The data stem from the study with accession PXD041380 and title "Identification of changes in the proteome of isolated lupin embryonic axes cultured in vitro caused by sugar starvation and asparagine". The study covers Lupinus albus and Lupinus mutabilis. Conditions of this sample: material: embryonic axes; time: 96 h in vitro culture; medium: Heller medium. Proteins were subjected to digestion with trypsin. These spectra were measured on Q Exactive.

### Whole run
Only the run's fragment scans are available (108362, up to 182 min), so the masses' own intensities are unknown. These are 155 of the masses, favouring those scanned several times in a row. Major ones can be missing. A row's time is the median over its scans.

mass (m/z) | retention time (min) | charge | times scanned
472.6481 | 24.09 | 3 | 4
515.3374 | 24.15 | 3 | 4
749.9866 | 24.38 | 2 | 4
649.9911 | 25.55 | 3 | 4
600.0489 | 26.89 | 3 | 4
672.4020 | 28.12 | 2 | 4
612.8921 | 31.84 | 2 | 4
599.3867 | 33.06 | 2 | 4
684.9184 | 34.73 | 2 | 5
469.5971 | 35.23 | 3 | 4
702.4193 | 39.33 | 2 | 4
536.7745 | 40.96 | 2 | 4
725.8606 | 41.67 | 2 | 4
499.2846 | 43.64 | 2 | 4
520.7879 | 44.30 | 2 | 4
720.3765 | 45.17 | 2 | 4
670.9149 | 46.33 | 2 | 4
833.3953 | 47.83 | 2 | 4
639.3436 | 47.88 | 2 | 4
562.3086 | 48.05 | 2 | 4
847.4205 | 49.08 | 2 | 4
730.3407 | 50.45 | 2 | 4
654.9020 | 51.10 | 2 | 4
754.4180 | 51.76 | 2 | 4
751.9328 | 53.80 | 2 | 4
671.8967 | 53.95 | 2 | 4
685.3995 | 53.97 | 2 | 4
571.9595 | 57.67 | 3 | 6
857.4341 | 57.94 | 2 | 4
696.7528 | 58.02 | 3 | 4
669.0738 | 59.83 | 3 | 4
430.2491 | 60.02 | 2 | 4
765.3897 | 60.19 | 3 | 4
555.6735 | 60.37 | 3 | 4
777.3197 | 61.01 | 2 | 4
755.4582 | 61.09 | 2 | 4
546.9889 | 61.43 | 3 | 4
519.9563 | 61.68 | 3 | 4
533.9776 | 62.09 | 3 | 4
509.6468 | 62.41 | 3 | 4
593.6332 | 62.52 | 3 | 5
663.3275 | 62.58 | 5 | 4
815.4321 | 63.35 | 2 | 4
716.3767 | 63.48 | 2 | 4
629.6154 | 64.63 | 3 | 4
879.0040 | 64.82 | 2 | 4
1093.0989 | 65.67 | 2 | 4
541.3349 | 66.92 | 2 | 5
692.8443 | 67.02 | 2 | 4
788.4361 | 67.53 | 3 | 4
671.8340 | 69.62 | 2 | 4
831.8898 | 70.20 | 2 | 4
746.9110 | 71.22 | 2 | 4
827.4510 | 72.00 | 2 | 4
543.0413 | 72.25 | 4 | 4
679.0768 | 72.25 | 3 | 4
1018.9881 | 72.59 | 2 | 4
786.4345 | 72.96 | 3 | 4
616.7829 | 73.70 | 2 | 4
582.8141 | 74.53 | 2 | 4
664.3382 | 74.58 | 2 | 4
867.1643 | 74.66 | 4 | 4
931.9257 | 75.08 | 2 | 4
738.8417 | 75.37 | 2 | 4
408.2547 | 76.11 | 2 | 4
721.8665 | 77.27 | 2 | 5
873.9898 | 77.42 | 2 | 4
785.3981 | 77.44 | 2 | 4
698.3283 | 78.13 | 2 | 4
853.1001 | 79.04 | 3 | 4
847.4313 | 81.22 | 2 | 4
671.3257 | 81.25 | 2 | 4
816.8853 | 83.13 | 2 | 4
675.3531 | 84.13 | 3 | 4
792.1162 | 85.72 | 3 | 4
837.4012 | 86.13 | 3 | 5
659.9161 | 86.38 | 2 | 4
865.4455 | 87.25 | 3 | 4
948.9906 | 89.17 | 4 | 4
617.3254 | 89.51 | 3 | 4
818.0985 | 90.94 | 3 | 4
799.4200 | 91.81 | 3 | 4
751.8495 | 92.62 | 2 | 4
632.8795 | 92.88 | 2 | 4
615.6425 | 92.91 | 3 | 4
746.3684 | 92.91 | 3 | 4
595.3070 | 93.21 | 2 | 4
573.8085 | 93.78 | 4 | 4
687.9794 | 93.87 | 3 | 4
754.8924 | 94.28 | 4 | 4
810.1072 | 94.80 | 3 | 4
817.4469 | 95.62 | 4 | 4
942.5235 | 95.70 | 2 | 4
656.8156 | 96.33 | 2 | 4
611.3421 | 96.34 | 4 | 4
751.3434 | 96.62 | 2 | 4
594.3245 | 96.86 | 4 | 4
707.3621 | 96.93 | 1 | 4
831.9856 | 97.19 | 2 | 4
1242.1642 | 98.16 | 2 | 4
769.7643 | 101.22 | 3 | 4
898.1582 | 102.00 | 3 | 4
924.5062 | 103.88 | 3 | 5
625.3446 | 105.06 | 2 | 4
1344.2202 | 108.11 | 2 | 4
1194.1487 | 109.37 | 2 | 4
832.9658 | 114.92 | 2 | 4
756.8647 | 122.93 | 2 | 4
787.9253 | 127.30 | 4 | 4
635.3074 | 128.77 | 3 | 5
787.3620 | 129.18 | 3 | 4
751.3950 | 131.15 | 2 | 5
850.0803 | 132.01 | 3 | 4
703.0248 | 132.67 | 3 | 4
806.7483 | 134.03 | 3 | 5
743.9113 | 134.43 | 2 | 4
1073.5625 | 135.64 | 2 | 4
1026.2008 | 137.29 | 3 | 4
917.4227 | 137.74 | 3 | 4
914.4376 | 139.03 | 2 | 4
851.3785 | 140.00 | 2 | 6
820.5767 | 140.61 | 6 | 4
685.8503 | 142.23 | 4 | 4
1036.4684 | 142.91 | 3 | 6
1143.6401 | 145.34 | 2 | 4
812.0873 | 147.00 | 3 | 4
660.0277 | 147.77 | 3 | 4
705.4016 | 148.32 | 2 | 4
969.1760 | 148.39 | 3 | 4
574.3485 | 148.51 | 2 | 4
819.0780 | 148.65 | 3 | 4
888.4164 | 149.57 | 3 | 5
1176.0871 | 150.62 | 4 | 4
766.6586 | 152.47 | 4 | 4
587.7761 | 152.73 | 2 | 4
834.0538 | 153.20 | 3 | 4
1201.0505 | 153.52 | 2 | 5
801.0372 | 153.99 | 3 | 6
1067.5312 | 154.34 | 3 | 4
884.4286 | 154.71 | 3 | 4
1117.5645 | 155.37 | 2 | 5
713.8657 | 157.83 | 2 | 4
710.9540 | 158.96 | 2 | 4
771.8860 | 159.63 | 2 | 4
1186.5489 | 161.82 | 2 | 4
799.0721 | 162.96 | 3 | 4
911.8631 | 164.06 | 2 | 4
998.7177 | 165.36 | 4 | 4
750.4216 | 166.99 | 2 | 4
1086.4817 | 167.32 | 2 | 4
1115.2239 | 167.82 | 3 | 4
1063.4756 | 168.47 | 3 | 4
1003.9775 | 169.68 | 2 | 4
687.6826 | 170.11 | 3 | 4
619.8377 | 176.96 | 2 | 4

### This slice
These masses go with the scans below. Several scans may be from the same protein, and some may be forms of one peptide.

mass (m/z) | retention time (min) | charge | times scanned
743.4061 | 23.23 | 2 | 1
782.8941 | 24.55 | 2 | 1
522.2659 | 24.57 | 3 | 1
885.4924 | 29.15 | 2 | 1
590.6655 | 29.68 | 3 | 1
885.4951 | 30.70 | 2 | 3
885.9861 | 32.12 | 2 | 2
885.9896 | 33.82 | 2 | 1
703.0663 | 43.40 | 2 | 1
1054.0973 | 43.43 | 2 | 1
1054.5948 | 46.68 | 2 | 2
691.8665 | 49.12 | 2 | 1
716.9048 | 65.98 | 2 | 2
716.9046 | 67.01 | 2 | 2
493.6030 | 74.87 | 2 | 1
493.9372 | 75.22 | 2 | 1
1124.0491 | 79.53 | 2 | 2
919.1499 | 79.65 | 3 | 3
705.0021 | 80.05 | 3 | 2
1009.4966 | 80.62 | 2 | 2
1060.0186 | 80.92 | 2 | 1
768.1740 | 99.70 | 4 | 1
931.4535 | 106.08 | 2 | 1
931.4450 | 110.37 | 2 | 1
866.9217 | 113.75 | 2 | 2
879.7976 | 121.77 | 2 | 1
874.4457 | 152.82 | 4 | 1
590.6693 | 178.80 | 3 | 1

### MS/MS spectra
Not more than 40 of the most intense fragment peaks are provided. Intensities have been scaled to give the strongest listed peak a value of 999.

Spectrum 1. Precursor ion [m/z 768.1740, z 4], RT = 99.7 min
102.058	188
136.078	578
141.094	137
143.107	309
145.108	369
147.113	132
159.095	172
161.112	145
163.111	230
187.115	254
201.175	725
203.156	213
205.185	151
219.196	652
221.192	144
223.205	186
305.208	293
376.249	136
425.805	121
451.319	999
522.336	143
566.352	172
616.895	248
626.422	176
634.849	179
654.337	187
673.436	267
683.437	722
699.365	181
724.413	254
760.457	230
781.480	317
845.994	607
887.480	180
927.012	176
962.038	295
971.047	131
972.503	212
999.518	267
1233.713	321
Best candidate: [iTRAQ8plex]-K[iTRAQ8plex]LPGEVISEEYSLEYGTDK[iTRAQ8plex], probability 0.99
Fragment assignments: Imm-Y (136.078), b2++ (425.805), y1 (451.319), y2 (566.352), b6++ (616.895), b7++ (673.436), y4 (724.413), b9++ (781.480), b10++ (845.994), y5 (887.480), b12-H2O++ (962.038), b12++ (971.047)

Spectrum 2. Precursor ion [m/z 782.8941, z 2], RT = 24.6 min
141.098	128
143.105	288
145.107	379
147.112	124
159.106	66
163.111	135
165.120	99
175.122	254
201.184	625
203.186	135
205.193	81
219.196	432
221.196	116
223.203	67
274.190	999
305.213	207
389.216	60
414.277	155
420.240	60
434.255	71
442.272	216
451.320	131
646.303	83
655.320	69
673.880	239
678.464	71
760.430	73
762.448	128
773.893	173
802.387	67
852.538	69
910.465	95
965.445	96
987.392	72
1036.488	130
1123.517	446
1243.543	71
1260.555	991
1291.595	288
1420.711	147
Best candidate: [iTRAQ8plex]-HSAYFHEDVR, probability 0.99
Fragment assignments: y1 (175.122), y2 (274.190), tag ion (305.213), y3 (389.216), a1 (414.277), b1 (442.272), b8++ (646.303), y5 (655.320), precursor-H2O++ (773.893), y6 (802.387), b5 (910.465), y7 (965.445), y8 (1036.488), y9 (1123.517), b8 (1291.595)

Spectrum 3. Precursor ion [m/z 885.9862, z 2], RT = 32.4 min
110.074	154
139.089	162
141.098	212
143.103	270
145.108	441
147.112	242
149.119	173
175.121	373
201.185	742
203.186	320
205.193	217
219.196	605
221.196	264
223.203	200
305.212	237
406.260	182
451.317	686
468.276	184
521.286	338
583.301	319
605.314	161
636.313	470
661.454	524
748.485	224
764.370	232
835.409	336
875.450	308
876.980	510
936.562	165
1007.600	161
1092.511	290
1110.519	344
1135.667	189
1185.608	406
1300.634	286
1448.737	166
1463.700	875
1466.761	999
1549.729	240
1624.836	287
Best candidate: [iTRAQ8plex]-TN[Deamidated]DQATTSPVK[iTRAQ8plex], probability 0.98
Fragment assignments: tag ion (305.212), b1 (406.260), y1 (451.317), b2 (521.286), b3 (636.313), b4 (764.370), b5 (835.409), precursor-H2O++ (876.980), y6 (936.562), y7 (1007.600), y8 (1135.667)

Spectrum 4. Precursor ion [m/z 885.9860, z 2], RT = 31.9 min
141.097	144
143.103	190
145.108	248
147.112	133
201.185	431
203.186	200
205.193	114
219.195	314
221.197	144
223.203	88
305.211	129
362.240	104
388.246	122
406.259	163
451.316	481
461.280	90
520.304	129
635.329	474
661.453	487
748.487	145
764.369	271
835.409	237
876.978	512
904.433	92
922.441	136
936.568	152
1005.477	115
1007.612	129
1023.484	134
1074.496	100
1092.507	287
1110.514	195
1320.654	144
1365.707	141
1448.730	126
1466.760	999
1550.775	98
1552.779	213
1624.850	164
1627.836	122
Best candidate: [iTRAQ8plex]-TNDQ[Deamidated]ATSTPVK[iTRAQ8plex], probability 0.40; [iTRAQ8plex]-TNDQ[Deamidated]ATTSPVK[iTRAQ8plex], probability 0.35
The order of two neighbouring residues is in doubt.
Fragment assignments, taking the likeliest candidate: tag ion (305.211), b1 (406.259), y1 (451.316), b2 (520.304), b3 (635.329), y4 (748.487), b4 (764.369), b5 (835.409), precursor-H2O++ (876.978), y6 (936.568), b7-H2O (1005.477), y7 (1007.612), b7 (1023.484), b10 (1320.654), y10 (1365.707)

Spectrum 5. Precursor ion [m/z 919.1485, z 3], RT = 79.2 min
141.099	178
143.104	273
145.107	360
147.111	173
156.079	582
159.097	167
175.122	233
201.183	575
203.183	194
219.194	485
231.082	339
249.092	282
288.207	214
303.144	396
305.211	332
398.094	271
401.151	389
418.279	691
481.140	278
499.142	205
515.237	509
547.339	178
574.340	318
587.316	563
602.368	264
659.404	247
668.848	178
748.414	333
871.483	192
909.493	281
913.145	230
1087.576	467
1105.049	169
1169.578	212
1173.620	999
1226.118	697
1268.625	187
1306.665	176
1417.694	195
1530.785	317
Best candidate: [iTRAQ8plex]-IESEGGVTETWN[Deamidated]SNK[iTRAQ8plex]PELR, probability 0.30
Fragment assignments: y1 (175.122), y2 (288.207), tag ion (305.211), b2 (547.339), y7++ (574.340), precursor-H2O+++ (913.145), y17++ (1105.049), y18++ (1169.578), b17-NH3++ (1226.118)

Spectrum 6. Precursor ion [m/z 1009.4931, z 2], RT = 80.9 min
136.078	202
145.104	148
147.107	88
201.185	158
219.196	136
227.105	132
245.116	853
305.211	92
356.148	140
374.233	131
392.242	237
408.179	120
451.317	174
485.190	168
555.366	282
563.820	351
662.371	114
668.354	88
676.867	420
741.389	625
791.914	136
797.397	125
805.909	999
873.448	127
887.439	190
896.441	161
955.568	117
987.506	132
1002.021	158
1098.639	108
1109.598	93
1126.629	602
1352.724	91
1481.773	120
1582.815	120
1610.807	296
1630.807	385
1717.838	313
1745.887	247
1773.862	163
Best candidate: [iTRAQ8plex]-RFYLAGNPEEEYPE, probability 0.90
Fragment assignments: Imm-Y (136.078), y2-H2O (227.105), y2 (245.116), tag ion (305.211), int PEE (356.148), y3 (408.179), int PEEE (485.190), b7++ (563.820), b9-NH3++ (668.354), b9++ (676.867), b10++ (741.389), b11-NH3++ (797.397), b11++ (805.909), b12++ (887.439), b5 (955.568), a7 (1098.639), b7-NH3 (1109.598), b7 (1126.629), b9 (1352.724), b10 (1481.773), a11 (1582.815), b11 (1610.807), a12 (1745.887), b12 (1773.862)

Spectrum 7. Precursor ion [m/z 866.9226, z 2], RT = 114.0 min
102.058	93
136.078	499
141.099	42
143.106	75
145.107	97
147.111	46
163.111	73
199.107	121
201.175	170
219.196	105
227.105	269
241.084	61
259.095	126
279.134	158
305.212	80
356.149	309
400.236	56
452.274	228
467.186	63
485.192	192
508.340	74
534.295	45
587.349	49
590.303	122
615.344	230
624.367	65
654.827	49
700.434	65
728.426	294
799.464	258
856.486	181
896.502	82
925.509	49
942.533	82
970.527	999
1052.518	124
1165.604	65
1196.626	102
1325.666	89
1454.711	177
Best candidate: [iTRAQ8plex]-FYLAGNPEEEYP, probability 0.99
Fragment assignments: y2 (279.134), tag ion (305.212), a2 (587.349), b2 (615.344), a3 (700.434), b3 (728.426), b4 (799.464), b5 (856.486), a6 (942.533), b6 (970.527), b8 (1196.626), b9 (1325.666), b10 (1454.711)

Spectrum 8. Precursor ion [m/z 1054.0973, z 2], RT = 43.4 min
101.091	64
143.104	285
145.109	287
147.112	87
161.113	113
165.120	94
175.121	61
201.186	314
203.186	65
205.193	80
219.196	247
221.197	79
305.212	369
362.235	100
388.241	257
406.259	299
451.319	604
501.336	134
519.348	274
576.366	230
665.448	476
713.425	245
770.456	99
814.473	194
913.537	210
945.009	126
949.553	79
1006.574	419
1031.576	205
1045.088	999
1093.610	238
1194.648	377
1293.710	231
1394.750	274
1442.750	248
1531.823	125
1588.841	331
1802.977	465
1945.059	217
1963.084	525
Best candidate: [iTRAQ8plex]-TIGHTVTSPEDTIK[iTRAQ8plex], probability 0.99
Fragment assignments: tag ion (305.212), b1 (406.259), y1 (451.319), b2-H2O (501.336), b2 (519.348), b3 (576.366), y3 (665.448), b4 (713.425), b5 (814.473), b6 (913.537), y6 (1006.574), precursor-H2O++ (1045.088), y7 (1093.610), y8 (1194.648), y9 (1293.710), y10 (1394.750), b11 (1442.750), y11 (1531.823), y12 (1588.841)

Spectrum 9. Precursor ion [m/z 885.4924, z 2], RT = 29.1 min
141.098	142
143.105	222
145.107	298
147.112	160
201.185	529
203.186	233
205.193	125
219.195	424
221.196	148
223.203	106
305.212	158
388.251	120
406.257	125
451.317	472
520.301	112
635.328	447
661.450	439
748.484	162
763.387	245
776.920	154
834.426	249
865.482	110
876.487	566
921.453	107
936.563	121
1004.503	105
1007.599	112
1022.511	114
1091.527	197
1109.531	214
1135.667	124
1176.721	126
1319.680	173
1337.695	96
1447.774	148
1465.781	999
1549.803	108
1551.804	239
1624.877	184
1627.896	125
Compared with scan 3, this peptide measures about 0.99 Da lighter. Shared peaks include that scan's b1, y1, y6, y7 and y8. Shifted by that mass: that scan's b2 to 520.301, b3 to 635.328, b4 to 763.387, b5 to 834.426.
Best candidate: [iTRAQ8plex]-TNDQATTSPVK[iTRAQ8plex], probability 0.65; [iTRAQ8plex]-TNDQATSTPVK[iTRAQ8plex], probability 0.30
The order of two neighbouring residues is in doubt.
Fragment assignments, taking the likeliest candidate: tag ion (305.212), b1 (406.257), y1 (451.317), b2 (520.301), b3 (635.328), b4 (763.387), b5 (834.426), precursor-H2O++ (876.487), y6 (936.563), y7 (1007.599), y8 (1135.667), b10 (1319.680)

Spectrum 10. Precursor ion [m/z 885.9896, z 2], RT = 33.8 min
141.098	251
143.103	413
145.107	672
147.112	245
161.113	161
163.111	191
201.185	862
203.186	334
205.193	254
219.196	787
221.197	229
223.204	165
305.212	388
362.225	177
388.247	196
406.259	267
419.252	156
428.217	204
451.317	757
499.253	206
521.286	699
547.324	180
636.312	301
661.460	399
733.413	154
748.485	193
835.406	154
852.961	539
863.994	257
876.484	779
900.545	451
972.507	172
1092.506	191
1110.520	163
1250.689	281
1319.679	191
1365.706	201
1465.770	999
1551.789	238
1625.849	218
Same precursor as scan 3. Recurring here: scan 3's b1, b2, b3, b5 and y1.
Best candidate: [iTRAQ8plex]-TN[Deamidated]DQATTSPVK[iTRAQ8plex], probability 0.98
Fragment assignments: tag ion (305.212), b1 (406.259), y1 (451.317), b2 (521.286), b3 (636.312), b5 (835.406), y9 (1250.689), y10 (1365.706)

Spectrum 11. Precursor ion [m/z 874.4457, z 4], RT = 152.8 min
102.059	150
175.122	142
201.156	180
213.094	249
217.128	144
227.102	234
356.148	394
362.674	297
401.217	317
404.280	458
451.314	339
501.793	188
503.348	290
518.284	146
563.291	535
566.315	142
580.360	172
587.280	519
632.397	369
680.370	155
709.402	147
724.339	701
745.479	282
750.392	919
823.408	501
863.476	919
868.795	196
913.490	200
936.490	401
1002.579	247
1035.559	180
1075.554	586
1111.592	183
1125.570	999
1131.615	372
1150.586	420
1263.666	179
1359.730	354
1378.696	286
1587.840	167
Best candidate: [iTRAQ8plex]-GASGQALQNLN[Deamidated]LMM[Oxidation]GYPENLGLHYQPLFP, probability 0.20; [iTRAQ8plex]-VHMEEDAGK[iTRAQ8plex]LMHTEIGNYSQVDLNR, probability 0.20; [iTRAQ8plex]-GASGQALQNLN[Deamidated]LM[Oxidation]MGYPENLGLHYQPLFP, probability 0.15; [iTRAQ8plex]-GASGQALQNLNLM[Oxidation]MGYPENLGLHYQPLFP with an M+1 precursor, probability 0.05
Fragment assignments, taking the likeliest candidate: b9 (1131.615), b11 (1359.730)

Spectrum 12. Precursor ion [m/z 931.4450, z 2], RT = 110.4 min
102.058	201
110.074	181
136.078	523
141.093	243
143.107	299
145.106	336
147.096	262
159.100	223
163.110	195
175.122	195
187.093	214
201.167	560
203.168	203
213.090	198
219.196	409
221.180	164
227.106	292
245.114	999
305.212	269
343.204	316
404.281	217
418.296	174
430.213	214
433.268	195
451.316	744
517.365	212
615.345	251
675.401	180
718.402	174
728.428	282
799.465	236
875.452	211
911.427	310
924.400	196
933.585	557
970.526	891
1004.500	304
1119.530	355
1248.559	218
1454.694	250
Relative to scan 7, the neutral mass is about 129.04 Da heavier. Shared peaks include scan 7's b2, b3, b4, b6 and b10.
Best candidate: [iTRAQ8plex]-FYLAGNPEEEYPE, probability 0.99
Fragment assignments: Imm-Y (136.078), y2-H2O (227.106), y2 (245.114), tag ion (305.212), b2 (615.345), b3 (728.428), b4 (799.465), b6 (970.526), b10 (1454.694)

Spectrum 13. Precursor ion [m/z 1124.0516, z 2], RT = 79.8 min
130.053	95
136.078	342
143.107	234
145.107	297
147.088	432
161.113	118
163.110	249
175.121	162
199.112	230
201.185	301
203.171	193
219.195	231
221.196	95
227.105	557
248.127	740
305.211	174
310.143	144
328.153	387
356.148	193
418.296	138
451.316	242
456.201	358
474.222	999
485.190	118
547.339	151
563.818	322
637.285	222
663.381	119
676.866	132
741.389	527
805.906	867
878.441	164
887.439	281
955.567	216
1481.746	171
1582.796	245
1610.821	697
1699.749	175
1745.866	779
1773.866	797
Against scan 6, this peptide measures about 229.12 Da heavier. The peaks in common include that scan's b5, b9++, b10, b10++, b11, b11++, b12 and b12++. Shifted by that mass: that scan's y2 to 474.222 (y4 here), y3 to 637.285 (y5 here).
Best candidate: [iTRAQ8plex]-RFYLAGNPEEEYPETQ, probability 0.80
Fragment assignments: Imm-Y (136.078), y2 (248.127), tag ion (305.211), int PET-H2O (310.143), int PET (328.153), int PEE (356.148), y4-H2O (456.201), y4 (474.222), int PEEE (485.190), y5 (637.285), b9++ (676.866), b10++ (741.389), b11++ (805.906), b12-H2O++ (878.441), b12++ (887.439), b5 (955.567), b10 (1481.746), b11 (1610.821), b12 (1773.866)

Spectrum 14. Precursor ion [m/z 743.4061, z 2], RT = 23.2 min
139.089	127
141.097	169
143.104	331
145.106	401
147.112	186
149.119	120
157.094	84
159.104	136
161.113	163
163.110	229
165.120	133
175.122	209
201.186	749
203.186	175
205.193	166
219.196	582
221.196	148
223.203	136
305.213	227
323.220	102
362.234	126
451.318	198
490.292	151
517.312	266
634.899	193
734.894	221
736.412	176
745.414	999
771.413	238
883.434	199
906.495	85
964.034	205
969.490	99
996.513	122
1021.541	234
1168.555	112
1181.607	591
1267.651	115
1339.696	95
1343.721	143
Best candidate: [iTRAQ8plex]-GQLGHGDTIQR, probability 0.99
Fragment assignments: y1 (175.122), tag ion (305.213), b1 (362.234), b2 (490.292), y4 (517.312), precursor-NH3++ (734.894), y8 (883.434), b7 (969.490), y9 (996.513)

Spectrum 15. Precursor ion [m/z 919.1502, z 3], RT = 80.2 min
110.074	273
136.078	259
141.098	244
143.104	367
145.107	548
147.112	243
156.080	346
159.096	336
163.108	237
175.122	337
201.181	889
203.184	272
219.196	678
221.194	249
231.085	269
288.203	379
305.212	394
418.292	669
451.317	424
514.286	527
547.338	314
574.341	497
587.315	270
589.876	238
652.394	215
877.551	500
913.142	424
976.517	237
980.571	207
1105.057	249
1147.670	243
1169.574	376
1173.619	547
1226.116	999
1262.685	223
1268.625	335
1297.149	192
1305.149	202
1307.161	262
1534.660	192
Best candidate: [iTRAQ8plex]-IESEGGVTETWN[Deamidated]SNK[iTRAQ8plex]PELR, probability 0.80
Fragment assignments: y1 (175.122), y2 (288.203), tag ion (305.212), b1 (418.292), b2 (547.338), y7++ (574.341), precursor-H2O+++ (913.142), b7 (976.517), y17++ (1105.057), y7 (1147.670), y18++ (1169.574), b17-NH3++ (1226.116), y8 (1262.685)

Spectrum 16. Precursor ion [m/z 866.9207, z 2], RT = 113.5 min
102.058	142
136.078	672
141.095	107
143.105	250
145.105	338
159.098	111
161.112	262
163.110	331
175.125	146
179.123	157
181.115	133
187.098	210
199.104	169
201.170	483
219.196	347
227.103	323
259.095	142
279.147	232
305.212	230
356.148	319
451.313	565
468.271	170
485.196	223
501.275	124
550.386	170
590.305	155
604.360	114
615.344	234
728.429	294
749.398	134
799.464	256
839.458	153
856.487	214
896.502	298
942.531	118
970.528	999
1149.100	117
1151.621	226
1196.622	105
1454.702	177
Same precursor as scan 7. The peaks in common include that scan's b2, b3, b4, b5, b6, b8 and b10.
Best candidate: [iTRAQ8plex]-FYLAGNPEEEYP, probability 0.99
Fragment assignments: tag ion (305.212), b2 (615.344), b3 (728.429), b4 (799.464), b5 (856.487), a6 (942.531), b6 (970.528), b8 (1196.622), b10 (1454.702)

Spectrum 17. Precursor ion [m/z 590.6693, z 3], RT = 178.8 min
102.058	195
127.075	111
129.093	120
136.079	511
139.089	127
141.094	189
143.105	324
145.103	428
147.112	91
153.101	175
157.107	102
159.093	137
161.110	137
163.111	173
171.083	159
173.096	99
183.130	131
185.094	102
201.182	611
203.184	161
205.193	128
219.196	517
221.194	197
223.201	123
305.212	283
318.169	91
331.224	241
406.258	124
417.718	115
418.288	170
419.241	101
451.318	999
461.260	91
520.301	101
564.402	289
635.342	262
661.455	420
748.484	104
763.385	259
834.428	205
Relative to scan 3, this peptide measures about 0.97 Da lighter. Shared peaks include that scan's b1 and y1. Moved by the same mass: scan 3's b2 to 520.301, b4 to 763.385, b5 to 834.428.
Best candidate: [iTRAQ8plex]-TNDQATTSPVK[iTRAQ8plex], probability 0.98
Fragment assignments: tag ion (305.212), b1 (406.258), y1 (451.318), b2 (520.301), b4 (763.385), b5 (834.428)

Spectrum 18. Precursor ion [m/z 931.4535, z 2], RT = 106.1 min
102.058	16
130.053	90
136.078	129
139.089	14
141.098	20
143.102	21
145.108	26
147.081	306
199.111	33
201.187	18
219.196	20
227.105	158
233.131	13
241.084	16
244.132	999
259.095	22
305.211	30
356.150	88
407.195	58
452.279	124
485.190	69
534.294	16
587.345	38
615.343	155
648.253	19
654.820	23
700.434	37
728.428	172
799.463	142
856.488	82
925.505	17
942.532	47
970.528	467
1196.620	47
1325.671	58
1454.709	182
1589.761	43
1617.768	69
The same precursor as scan 12, but 4 min earlier. Recurring here: scan 12's b2, b3, b4, b6 and b10.
Best candidate: [iTRAQ8plex]-FYLAGNPEEEYPE, probability 0.90
Fragment assignments: y2-H2O (227.105), tag ion (305.211), b1 (452.279), int PEEE (485.190), a2 (587.345), b2 (615.343), y5-H2O (648.253), a3 (700.434), b3 (728.428), b4 (799.463), b5 (856.488), a6 (942.532), b6 (970.528), b8 (1196.620), b9 (1325.671), b10 (1454.709), b11 (1617.768)

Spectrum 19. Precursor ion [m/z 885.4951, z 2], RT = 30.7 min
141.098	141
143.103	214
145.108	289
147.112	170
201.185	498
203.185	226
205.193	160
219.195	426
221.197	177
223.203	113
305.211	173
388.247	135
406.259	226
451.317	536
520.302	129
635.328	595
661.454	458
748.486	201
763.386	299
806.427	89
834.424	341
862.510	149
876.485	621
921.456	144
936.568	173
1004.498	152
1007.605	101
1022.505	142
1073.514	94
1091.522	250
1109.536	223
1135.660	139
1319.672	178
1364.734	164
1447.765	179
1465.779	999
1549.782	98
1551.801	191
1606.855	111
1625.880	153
The same neutral mass as scan 17, at another charge, but 148 min earlier. Recurring here: scan 17's b1, b2, b4, b5 and y1.
Best candidate: [iTRAQ8plex]-TNDQATTSPVK[iTRAQ8plex], probability 0.70; [iTRAQ8plex]-TNDQATSTPVK[iTRAQ8plex], probability 0.30
The order of two neighbouring residues is in doubt.
Fragment assignments, taking the likeliest candidate: tag ion (305.211), b1 (406.259), y1 (451.317), b2 (520.302), b3 (635.328), b4 (763.386), a5 (806.427), b5 (834.424), precursor-H2O++ (876.485), y6 (936.568), y7 (1007.605), y8 (1135.660), b10 (1319.672), y10 (1364.734)

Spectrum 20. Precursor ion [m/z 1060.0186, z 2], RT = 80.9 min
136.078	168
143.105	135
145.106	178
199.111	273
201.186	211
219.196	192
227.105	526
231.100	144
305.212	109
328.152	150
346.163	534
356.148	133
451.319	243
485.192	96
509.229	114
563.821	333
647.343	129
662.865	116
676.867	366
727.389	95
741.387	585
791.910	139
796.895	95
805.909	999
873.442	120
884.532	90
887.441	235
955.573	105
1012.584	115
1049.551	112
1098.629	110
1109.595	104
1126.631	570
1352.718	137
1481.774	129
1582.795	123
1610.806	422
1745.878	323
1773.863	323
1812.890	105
Compared with scan 6, this peptide measures about 101.05 Da heavier. The peaks in common include scan 6's b9, b9++, b10, b10++, b11, b11++, b12 and b12++. Moved by the same mass: scan 6's y2 to 346.163 (y3 here), y3 to 509.229 (y4 here).
Best candidate: [iTRAQ8plex]-RFYLAGNPEEEYPET, probability 0.99
Fragment assignments: Imm-Y (136.078), y2-H2O (231.100), tag ion (305.212), y3-H2O (328.152), y3 (346.163), int PEE (356.148), y4 (509.229), b7++ (563.821), b9++ (676.867), b10++ (741.387), b11-H2O++ (796.895), b11++ (805.909), b4 (884.532), b12++ (887.441), b5 (955.573), b6 (1012.584), b7-NH3 (1109.595), b7 (1126.631), b9 (1352.718), b10 (1481.774), b11 (1610.806), a12 (1745.878), b12 (1773.863)

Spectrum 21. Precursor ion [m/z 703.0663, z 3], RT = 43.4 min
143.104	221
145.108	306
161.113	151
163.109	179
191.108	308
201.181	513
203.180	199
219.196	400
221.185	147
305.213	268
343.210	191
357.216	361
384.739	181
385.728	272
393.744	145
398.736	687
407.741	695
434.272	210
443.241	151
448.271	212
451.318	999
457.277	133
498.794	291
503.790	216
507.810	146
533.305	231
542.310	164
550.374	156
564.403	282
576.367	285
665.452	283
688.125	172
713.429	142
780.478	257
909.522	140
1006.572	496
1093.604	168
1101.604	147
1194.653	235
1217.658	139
The same neutral mass as scan 8, in a different charge state and at about the same time. Shared peaks include scan 8's b3, b4, y1, y3, y6, y7 and y8.
Best candidate: [iTRAQ8plex]-TIGHTVTSPEDTIK[iTRAQ8plex], probability 0.99
Fragment assignments: tag ion (305.213), b4++ (357.216), b5-H2O++ (398.736), b5++ (407.741), b6-H2O++ (448.271), y1 (451.318), b6++ (457.277), b7-H2O++ (498.794), y6++ (503.790), b8-H2O++ (542.310), y2 (564.403), b3 (576.367), y3 (665.452), b4 (713.429), y4 (780.478), y5 (909.522), y6 (1006.572), y7 (1093.604), y8 (1194.653)

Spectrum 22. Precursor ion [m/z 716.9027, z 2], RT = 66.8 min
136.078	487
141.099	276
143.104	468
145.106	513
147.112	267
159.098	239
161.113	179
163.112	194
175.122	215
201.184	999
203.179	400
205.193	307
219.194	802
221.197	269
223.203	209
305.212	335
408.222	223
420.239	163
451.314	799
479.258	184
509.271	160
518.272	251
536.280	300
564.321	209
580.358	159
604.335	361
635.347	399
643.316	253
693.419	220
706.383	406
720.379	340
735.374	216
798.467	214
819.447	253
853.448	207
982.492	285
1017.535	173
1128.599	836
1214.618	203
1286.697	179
Best candidate: [iTRAQ8plex]-CAGVAFEK[iTRAQ8plex], probability 0.99
Fragment assignments: tag ion (305.212), b1 (408.222), y1 (451.314), b2 (479.258), b3-H2O (518.272), b3 (536.280), y2 (580.358), b4 (635.347), b5 (706.383), y4 (798.467), b6 (853.448), b7 (982.492)

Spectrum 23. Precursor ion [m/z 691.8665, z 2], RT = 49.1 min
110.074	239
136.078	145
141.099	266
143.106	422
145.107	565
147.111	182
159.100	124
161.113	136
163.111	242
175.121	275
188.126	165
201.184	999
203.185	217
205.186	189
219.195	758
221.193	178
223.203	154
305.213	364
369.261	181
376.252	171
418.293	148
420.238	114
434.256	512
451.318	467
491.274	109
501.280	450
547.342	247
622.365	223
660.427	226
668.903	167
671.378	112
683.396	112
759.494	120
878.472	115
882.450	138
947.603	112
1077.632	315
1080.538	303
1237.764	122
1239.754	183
Best candidate: [iTRAQ8plex]-ADLYN[Deamidated]PTAGR, probability 0.98
Fragment assignments: Imm-Y (136.078), y1 (175.121), tag ion (305.213), b1 (376.252), b2 (491.274), y5 (501.280), b5 (882.450), b7 (1080.538)

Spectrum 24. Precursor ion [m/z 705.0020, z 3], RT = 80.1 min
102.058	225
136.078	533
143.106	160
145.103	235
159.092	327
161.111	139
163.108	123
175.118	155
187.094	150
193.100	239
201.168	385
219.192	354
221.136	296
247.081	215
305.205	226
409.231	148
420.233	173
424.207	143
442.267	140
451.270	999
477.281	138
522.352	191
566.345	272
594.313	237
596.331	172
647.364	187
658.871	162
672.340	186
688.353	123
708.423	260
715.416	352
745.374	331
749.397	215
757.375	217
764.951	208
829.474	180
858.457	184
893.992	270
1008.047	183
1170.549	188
Best candidate: [iTRAQ8plex]-DISEYEEWYGQPHR, probability 0.99
Fragment assignments: Imm-Y (136.078), Imm-W (159.092), y1 (175.118), y3 (409.231), y5 (594.313), b4 (749.397), y6 (757.375), b7 (1170.549)

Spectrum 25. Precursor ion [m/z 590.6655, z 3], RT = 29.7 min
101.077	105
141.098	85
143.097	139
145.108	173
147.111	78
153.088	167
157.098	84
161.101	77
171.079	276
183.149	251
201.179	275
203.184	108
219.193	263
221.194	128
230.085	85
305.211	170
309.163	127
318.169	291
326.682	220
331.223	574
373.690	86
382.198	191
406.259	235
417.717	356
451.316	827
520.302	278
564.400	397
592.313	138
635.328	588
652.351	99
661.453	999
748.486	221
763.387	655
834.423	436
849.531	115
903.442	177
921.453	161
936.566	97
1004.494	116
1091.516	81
The same precursor as scan 17, but 149 min earlier. Recurring here: scan 17's b1, b2, b4, b5 and y1.
Best candidate: [iTRAQ8plex]-TNDQATTSPVK[iTRAQ8plex], probability 0.95
Fragment assignments: tag ion (305.211), b1 (406.259), y1 (451.316), b2 (520.302), b3 (635.328), b4 (763.387), b5 (834.423), y6 (936.566)

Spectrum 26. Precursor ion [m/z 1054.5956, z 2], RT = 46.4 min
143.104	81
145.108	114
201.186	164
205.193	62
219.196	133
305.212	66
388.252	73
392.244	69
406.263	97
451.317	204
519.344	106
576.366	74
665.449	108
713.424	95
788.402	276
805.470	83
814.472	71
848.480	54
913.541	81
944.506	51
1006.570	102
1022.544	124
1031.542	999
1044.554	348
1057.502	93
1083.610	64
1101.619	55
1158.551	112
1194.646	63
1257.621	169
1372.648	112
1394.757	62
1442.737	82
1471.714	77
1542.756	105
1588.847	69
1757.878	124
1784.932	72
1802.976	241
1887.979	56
Best candidate: [iTRAQ8plex]-TIGHTVTSPEDTIK[iTRAQ8plex] with an M+1 precursor, probability 0.99
Fragment assignments: tag ion (305.212), b1 (406.263), y1 (451.317), b2 (519.344), b3 (576.366), y3 (665.449), b4 (713.424), b5 (814.472), b6 (913.541), y6 (1006.570), b8-H2O (1083.610), b8 (1101.619), y8 (1194.646), y10 (1394.757), b11 (1442.737), y12 (1588.847)

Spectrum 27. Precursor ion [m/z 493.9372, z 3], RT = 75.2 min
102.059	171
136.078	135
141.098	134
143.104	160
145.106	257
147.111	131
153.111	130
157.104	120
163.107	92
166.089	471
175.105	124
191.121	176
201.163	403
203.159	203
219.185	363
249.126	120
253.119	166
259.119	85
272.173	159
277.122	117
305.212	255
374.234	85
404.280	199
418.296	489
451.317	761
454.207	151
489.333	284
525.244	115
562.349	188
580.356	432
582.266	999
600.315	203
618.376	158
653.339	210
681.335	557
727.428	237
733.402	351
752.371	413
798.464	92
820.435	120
Best candidate: [iTRAQ8plex]-C[Methylthio]AGVAFEK[iTRAQ8plex] with an M+1 precursor, probability 0.99
Fragment assignments: tag ion (305.212), y1 (451.317), b1 (454.207), b2 (525.244), y2-H2O (562.349), y2 (580.356), b3 (582.266), a4 (653.339), b4 (681.335), y3 (727.428), b5 (752.371), y4 (798.464)

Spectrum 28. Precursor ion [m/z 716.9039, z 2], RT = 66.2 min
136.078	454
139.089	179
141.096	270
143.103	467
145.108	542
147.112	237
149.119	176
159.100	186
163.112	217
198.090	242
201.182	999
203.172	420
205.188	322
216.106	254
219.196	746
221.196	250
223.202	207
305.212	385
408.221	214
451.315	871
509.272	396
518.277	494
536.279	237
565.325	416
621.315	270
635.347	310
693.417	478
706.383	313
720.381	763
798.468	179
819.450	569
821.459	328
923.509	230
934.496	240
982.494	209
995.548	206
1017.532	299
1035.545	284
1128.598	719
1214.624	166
Same precursor as scan 22. Recurring here: scan 22's b1, b3, b4, b5, b7, y1 and y4.
Best candidate: [iTRAQ8plex]-CAGVAFEK[iTRAQ8plex], probability 0.98
Fragment assignments: tag ion (305.212), b1 (408.221), y1 (451.315), b3 (536.279), b4 (635.347), b5 (706.383), y4 (798.468), b7 (982.494)

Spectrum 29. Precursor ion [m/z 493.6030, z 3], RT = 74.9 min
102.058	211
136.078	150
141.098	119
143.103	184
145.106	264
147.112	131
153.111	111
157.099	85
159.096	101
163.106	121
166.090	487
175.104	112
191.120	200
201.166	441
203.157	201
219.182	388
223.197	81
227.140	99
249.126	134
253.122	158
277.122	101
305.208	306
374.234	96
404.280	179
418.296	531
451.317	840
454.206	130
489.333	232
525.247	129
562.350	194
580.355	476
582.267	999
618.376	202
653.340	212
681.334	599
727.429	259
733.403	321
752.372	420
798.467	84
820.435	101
Against scan 28, the neutral mass is about 45.99 Da heavier. Recurring here: that scan's y1 and y4. Shifted by that mass: scan 28's b1 to 454.206, b3 to 582.267, b4 to 681.334, b5 to 752.372.
Best candidate: [iTRAQ8plex]-C[Methylthio]AGVAFEK[iTRAQ8plex], probability 0.99
Fragment assignments: y1 (451.317), b1 (454.206), b2 (525.247), y2-H2O (562.350), y2 (580.355), b3 (582.267), a4 (653.340), b4 (681.334), y3 (727.429), b5 (752.372), y4 (798.467)

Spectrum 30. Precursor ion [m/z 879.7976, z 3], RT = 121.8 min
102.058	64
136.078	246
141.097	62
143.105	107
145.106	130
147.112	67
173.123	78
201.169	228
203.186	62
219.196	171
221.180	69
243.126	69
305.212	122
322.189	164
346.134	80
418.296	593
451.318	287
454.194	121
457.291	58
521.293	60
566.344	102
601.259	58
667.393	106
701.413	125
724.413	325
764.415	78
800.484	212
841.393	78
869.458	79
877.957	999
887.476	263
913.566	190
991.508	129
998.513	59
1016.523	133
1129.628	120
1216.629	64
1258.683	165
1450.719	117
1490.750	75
Compared with scan 1, the neutral mass is about 432.30 Da lighter. Recurring here: that scan's y1, y2, y4 and y5.
Best candidate: [iTRAQ8plex]-LPGEVISEEYSLEYGTDK[iTRAQ8plex], probability 0.99
Fragment assignments: tag ion (305.212), b1 (418.296), y1 (451.318), y2 (566.344), y3 (667.393), b4 (701.413), y4 (724.413), b5 (800.484), y5 (887.476), b6 (913.566), y6-H2O (998.513), y6 (1016.523), y8 (1216.629), b9 (1258.683)

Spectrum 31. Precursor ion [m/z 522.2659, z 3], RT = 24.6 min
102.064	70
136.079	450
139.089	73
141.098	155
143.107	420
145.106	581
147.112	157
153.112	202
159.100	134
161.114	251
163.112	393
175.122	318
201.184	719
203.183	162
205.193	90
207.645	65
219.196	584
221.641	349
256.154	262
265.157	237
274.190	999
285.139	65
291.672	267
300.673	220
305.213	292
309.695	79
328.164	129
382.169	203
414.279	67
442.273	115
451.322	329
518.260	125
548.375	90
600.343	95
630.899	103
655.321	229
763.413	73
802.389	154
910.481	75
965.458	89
The same neutral mass as scan 2, at another charge and at about the same time. Shared peaks include that scan's b1, b5, y1, y2, y5, y6 and y7.
Best candidate: [iTRAQ8plex]-HSAYFHEDVR, probability 0.99
Fragment assignments: Imm-Y (136.079), y1 (175.122), b1++ (221.641), b2-H2O++ (256.154), b2++ (265.157), y2 (274.190), int FH (285.139), b3-H2O++ (291.672), b3++ (300.673), tag ion (305.213), y5++ (328.164), a1 (414.279), b1 (442.273), y4 (518.260), b3 (600.343), y5 (655.321), b4 (763.413), y6 (802.389), b5 (910.481), y7 (965.458)

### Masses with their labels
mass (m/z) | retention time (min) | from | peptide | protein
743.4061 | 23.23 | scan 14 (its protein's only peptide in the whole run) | [iTRAQ8plex]-GQLGHGDTIQR | Protein RCC2 homolog (A0AAV1W941) (rests on one peptide)
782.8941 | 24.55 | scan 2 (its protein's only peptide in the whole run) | [iTRAQ8plex]-HSAYFHEDVR | Putative importin-beta domain-containing protein (A0A6A4NRT6) (rests on one peptide)
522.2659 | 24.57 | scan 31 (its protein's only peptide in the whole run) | [iTRAQ8plex]-HSAYFHEDVR | Putative importin-beta domain-containing protein (A0A6A4NRT6) (rests on one peptide)
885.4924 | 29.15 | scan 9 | [iTRAQ8plex]-TNDQATTSPVK[iTRAQ8plex] (uncertain) | Putative 11-S seed storage protein, plant (A0A6A4NGH6), if the peptide is right
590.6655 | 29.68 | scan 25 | [iTRAQ8plex]-TNDQATTSPVK[iTRAQ8plex] | Putative 11-S seed storage protein, plant (A0A6A4NGH6)
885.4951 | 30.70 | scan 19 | [iTRAQ8plex]-TNDQATTSPVK[iTRAQ8plex] (uncertain) | Putative 11-S seed storage protein, plant (A0A6A4NGH6), if the peptide is right
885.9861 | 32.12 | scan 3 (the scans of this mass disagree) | [iTRAQ8plex]-TN[Deamidated]DQATTSPVK[iTRAQ8plex] | Putative 11-S seed storage protein, plant (A0A6A4NGH6)
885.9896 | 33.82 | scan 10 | [iTRAQ8plex]-TN[Deamidated]DQATTSPVK[iTRAQ8plex] | Putative 11-S seed storage protein, plant (A0A6A4NGH6)
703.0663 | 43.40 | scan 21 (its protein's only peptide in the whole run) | [iTRAQ8plex]-TIGHTVTSPEDTIK[iTRAQ8plex] | Phosphomannomutase (A0AAV1WFU0) (rests on one peptide)
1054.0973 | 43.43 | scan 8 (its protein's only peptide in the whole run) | [iTRAQ8plex]-TIGHTVTSPEDTIK[iTRAQ8plex] | Phosphomannomutase (A0AAV1WFU0) (rests on one peptide)
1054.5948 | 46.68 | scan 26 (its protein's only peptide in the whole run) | [iTRAQ8plex]-TIGHTVTSPEDTIK[iTRAQ8plex] with an M+1 precursor | Phosphomannomutase (A0AAV1WFU0) (rests on one peptide)
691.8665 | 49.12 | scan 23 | [iTRAQ8plex]-ADLYN[Deamidated]PTAGR | Putative 11-S seed storage protein, plant (A0A6A4NGH6)
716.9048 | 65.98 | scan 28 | [iTRAQ8plex]-CAGVAFEK[iTRAQ8plex] | Cupin type-1 domain-containing protein (A0AAV1XI78)
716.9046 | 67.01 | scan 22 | [iTRAQ8plex]-CAGVAFEK[iTRAQ8plex] | Cupin type-1 domain-containing protein (A0AAV1XI78)
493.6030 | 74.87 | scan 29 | [iTRAQ8plex]-C[Methylthio]AGVAFEK[iTRAQ8plex] | Cupin type-1 domain-containing protein (A0AAV1XI78)
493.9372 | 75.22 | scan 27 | [iTRAQ8plex]-C[Methylthio]AGVAFEK[iTRAQ8plex] with an M+1 precursor | Cupin type-1 domain-containing protein (A0AAV1XI78)
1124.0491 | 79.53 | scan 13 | [iTRAQ8plex]-RFYLAGNPEEEYPETQ (uncertain) | Putative 11-S seed storage protein, plant (A0A6A4NGH6), if the peptide is right
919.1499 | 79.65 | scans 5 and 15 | [iTRAQ8plex]-IESEGGVTETWN[Deamidated]SNK[iTRAQ8plex]PELR (uncertain) | Cupin type-1 domain-containing protein (A0AAV1XI78), if the peptide is right
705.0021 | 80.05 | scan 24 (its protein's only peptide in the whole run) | [iTRAQ8plex]-DISEYEEWYGQPHR | Probable N-acetyl-gamma-glutamyl-phosphate reductase, chloroplastic (A0A6A4P1U7) (rests on one peptide)
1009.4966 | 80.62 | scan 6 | [iTRAQ8plex]-RFYLAGNPEEEYPE | Putative 11-S seed storage protein, plant (A0A6A4NGH6)
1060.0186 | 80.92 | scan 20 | [iTRAQ8plex]-RFYLAGNPEEEYPET | Putative 11-S seed storage protein, plant (A0A6A4NGH6)
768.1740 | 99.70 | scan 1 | [iTRAQ8plex]-K[iTRAQ8plex]LPGEVISEEYSLEYGTDK[iTRAQ8plex] | adenine phosphoribosyltransferase (A0A6A4Q7L6)
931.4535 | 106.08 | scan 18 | [iTRAQ8plex]-FYLAGNPEEEYPE | Putative 11-S seed storage protein, plant (A0A6A4NGH6)
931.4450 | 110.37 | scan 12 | [iTRAQ8plex]-FYLAGNPEEEYPE | Putative 11-S seed storage protein, plant (A0A6A4NGH6)
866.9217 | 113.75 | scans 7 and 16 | [iTRAQ8plex]-FYLAGNPEEEYP | Putative 11-S seed storage protein, plant (A0A6A4NGH6)
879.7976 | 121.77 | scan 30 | [iTRAQ8plex]-LPGEVISEEYSLEYGTDK[iTRAQ8plex] | adenine phosphoribosyltransferase (A0A6A4Q7L6)
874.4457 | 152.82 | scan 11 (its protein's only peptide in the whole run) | [iTRAQ8plex]-GASGQALQNLN[Deamidated]LMM[Oxidation]GYPENLGLHYQPLFP (only a guess) | Probable N-acetyl-gamma-glutamyl-phosphate reductase, chloroplastic (A0A6A4P1U7), if the peptide is right (rests on one peptide)
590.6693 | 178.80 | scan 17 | [iTRAQ8plex]-TNDQATTSPVK[iTRAQ8plex] | Putative 11-S seed storage protein, plant (A0A6A4NGH6)

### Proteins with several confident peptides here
- Scans 1 and 30: 2 peptides of adenine phosphoribosyltransferase (Lalb_Chr08g0245521, A0A6A4Q7L6, Lupinus albus). These scans cover residues 157-175 of its 246 residues.
- Scans 3, 6, 7, 10, 12, 16, 17, 18, 20, 23 and 25: 6 peptides of Putative 11-S seed storage protein, plant (Lalb_Chr21g0313861, A0A6A4NGH6, Lupinus albus). These scans cover residues 88-102, 312-321 and 417-427 of its 478 residues. Scans 9, 13 and 19 may belong here too.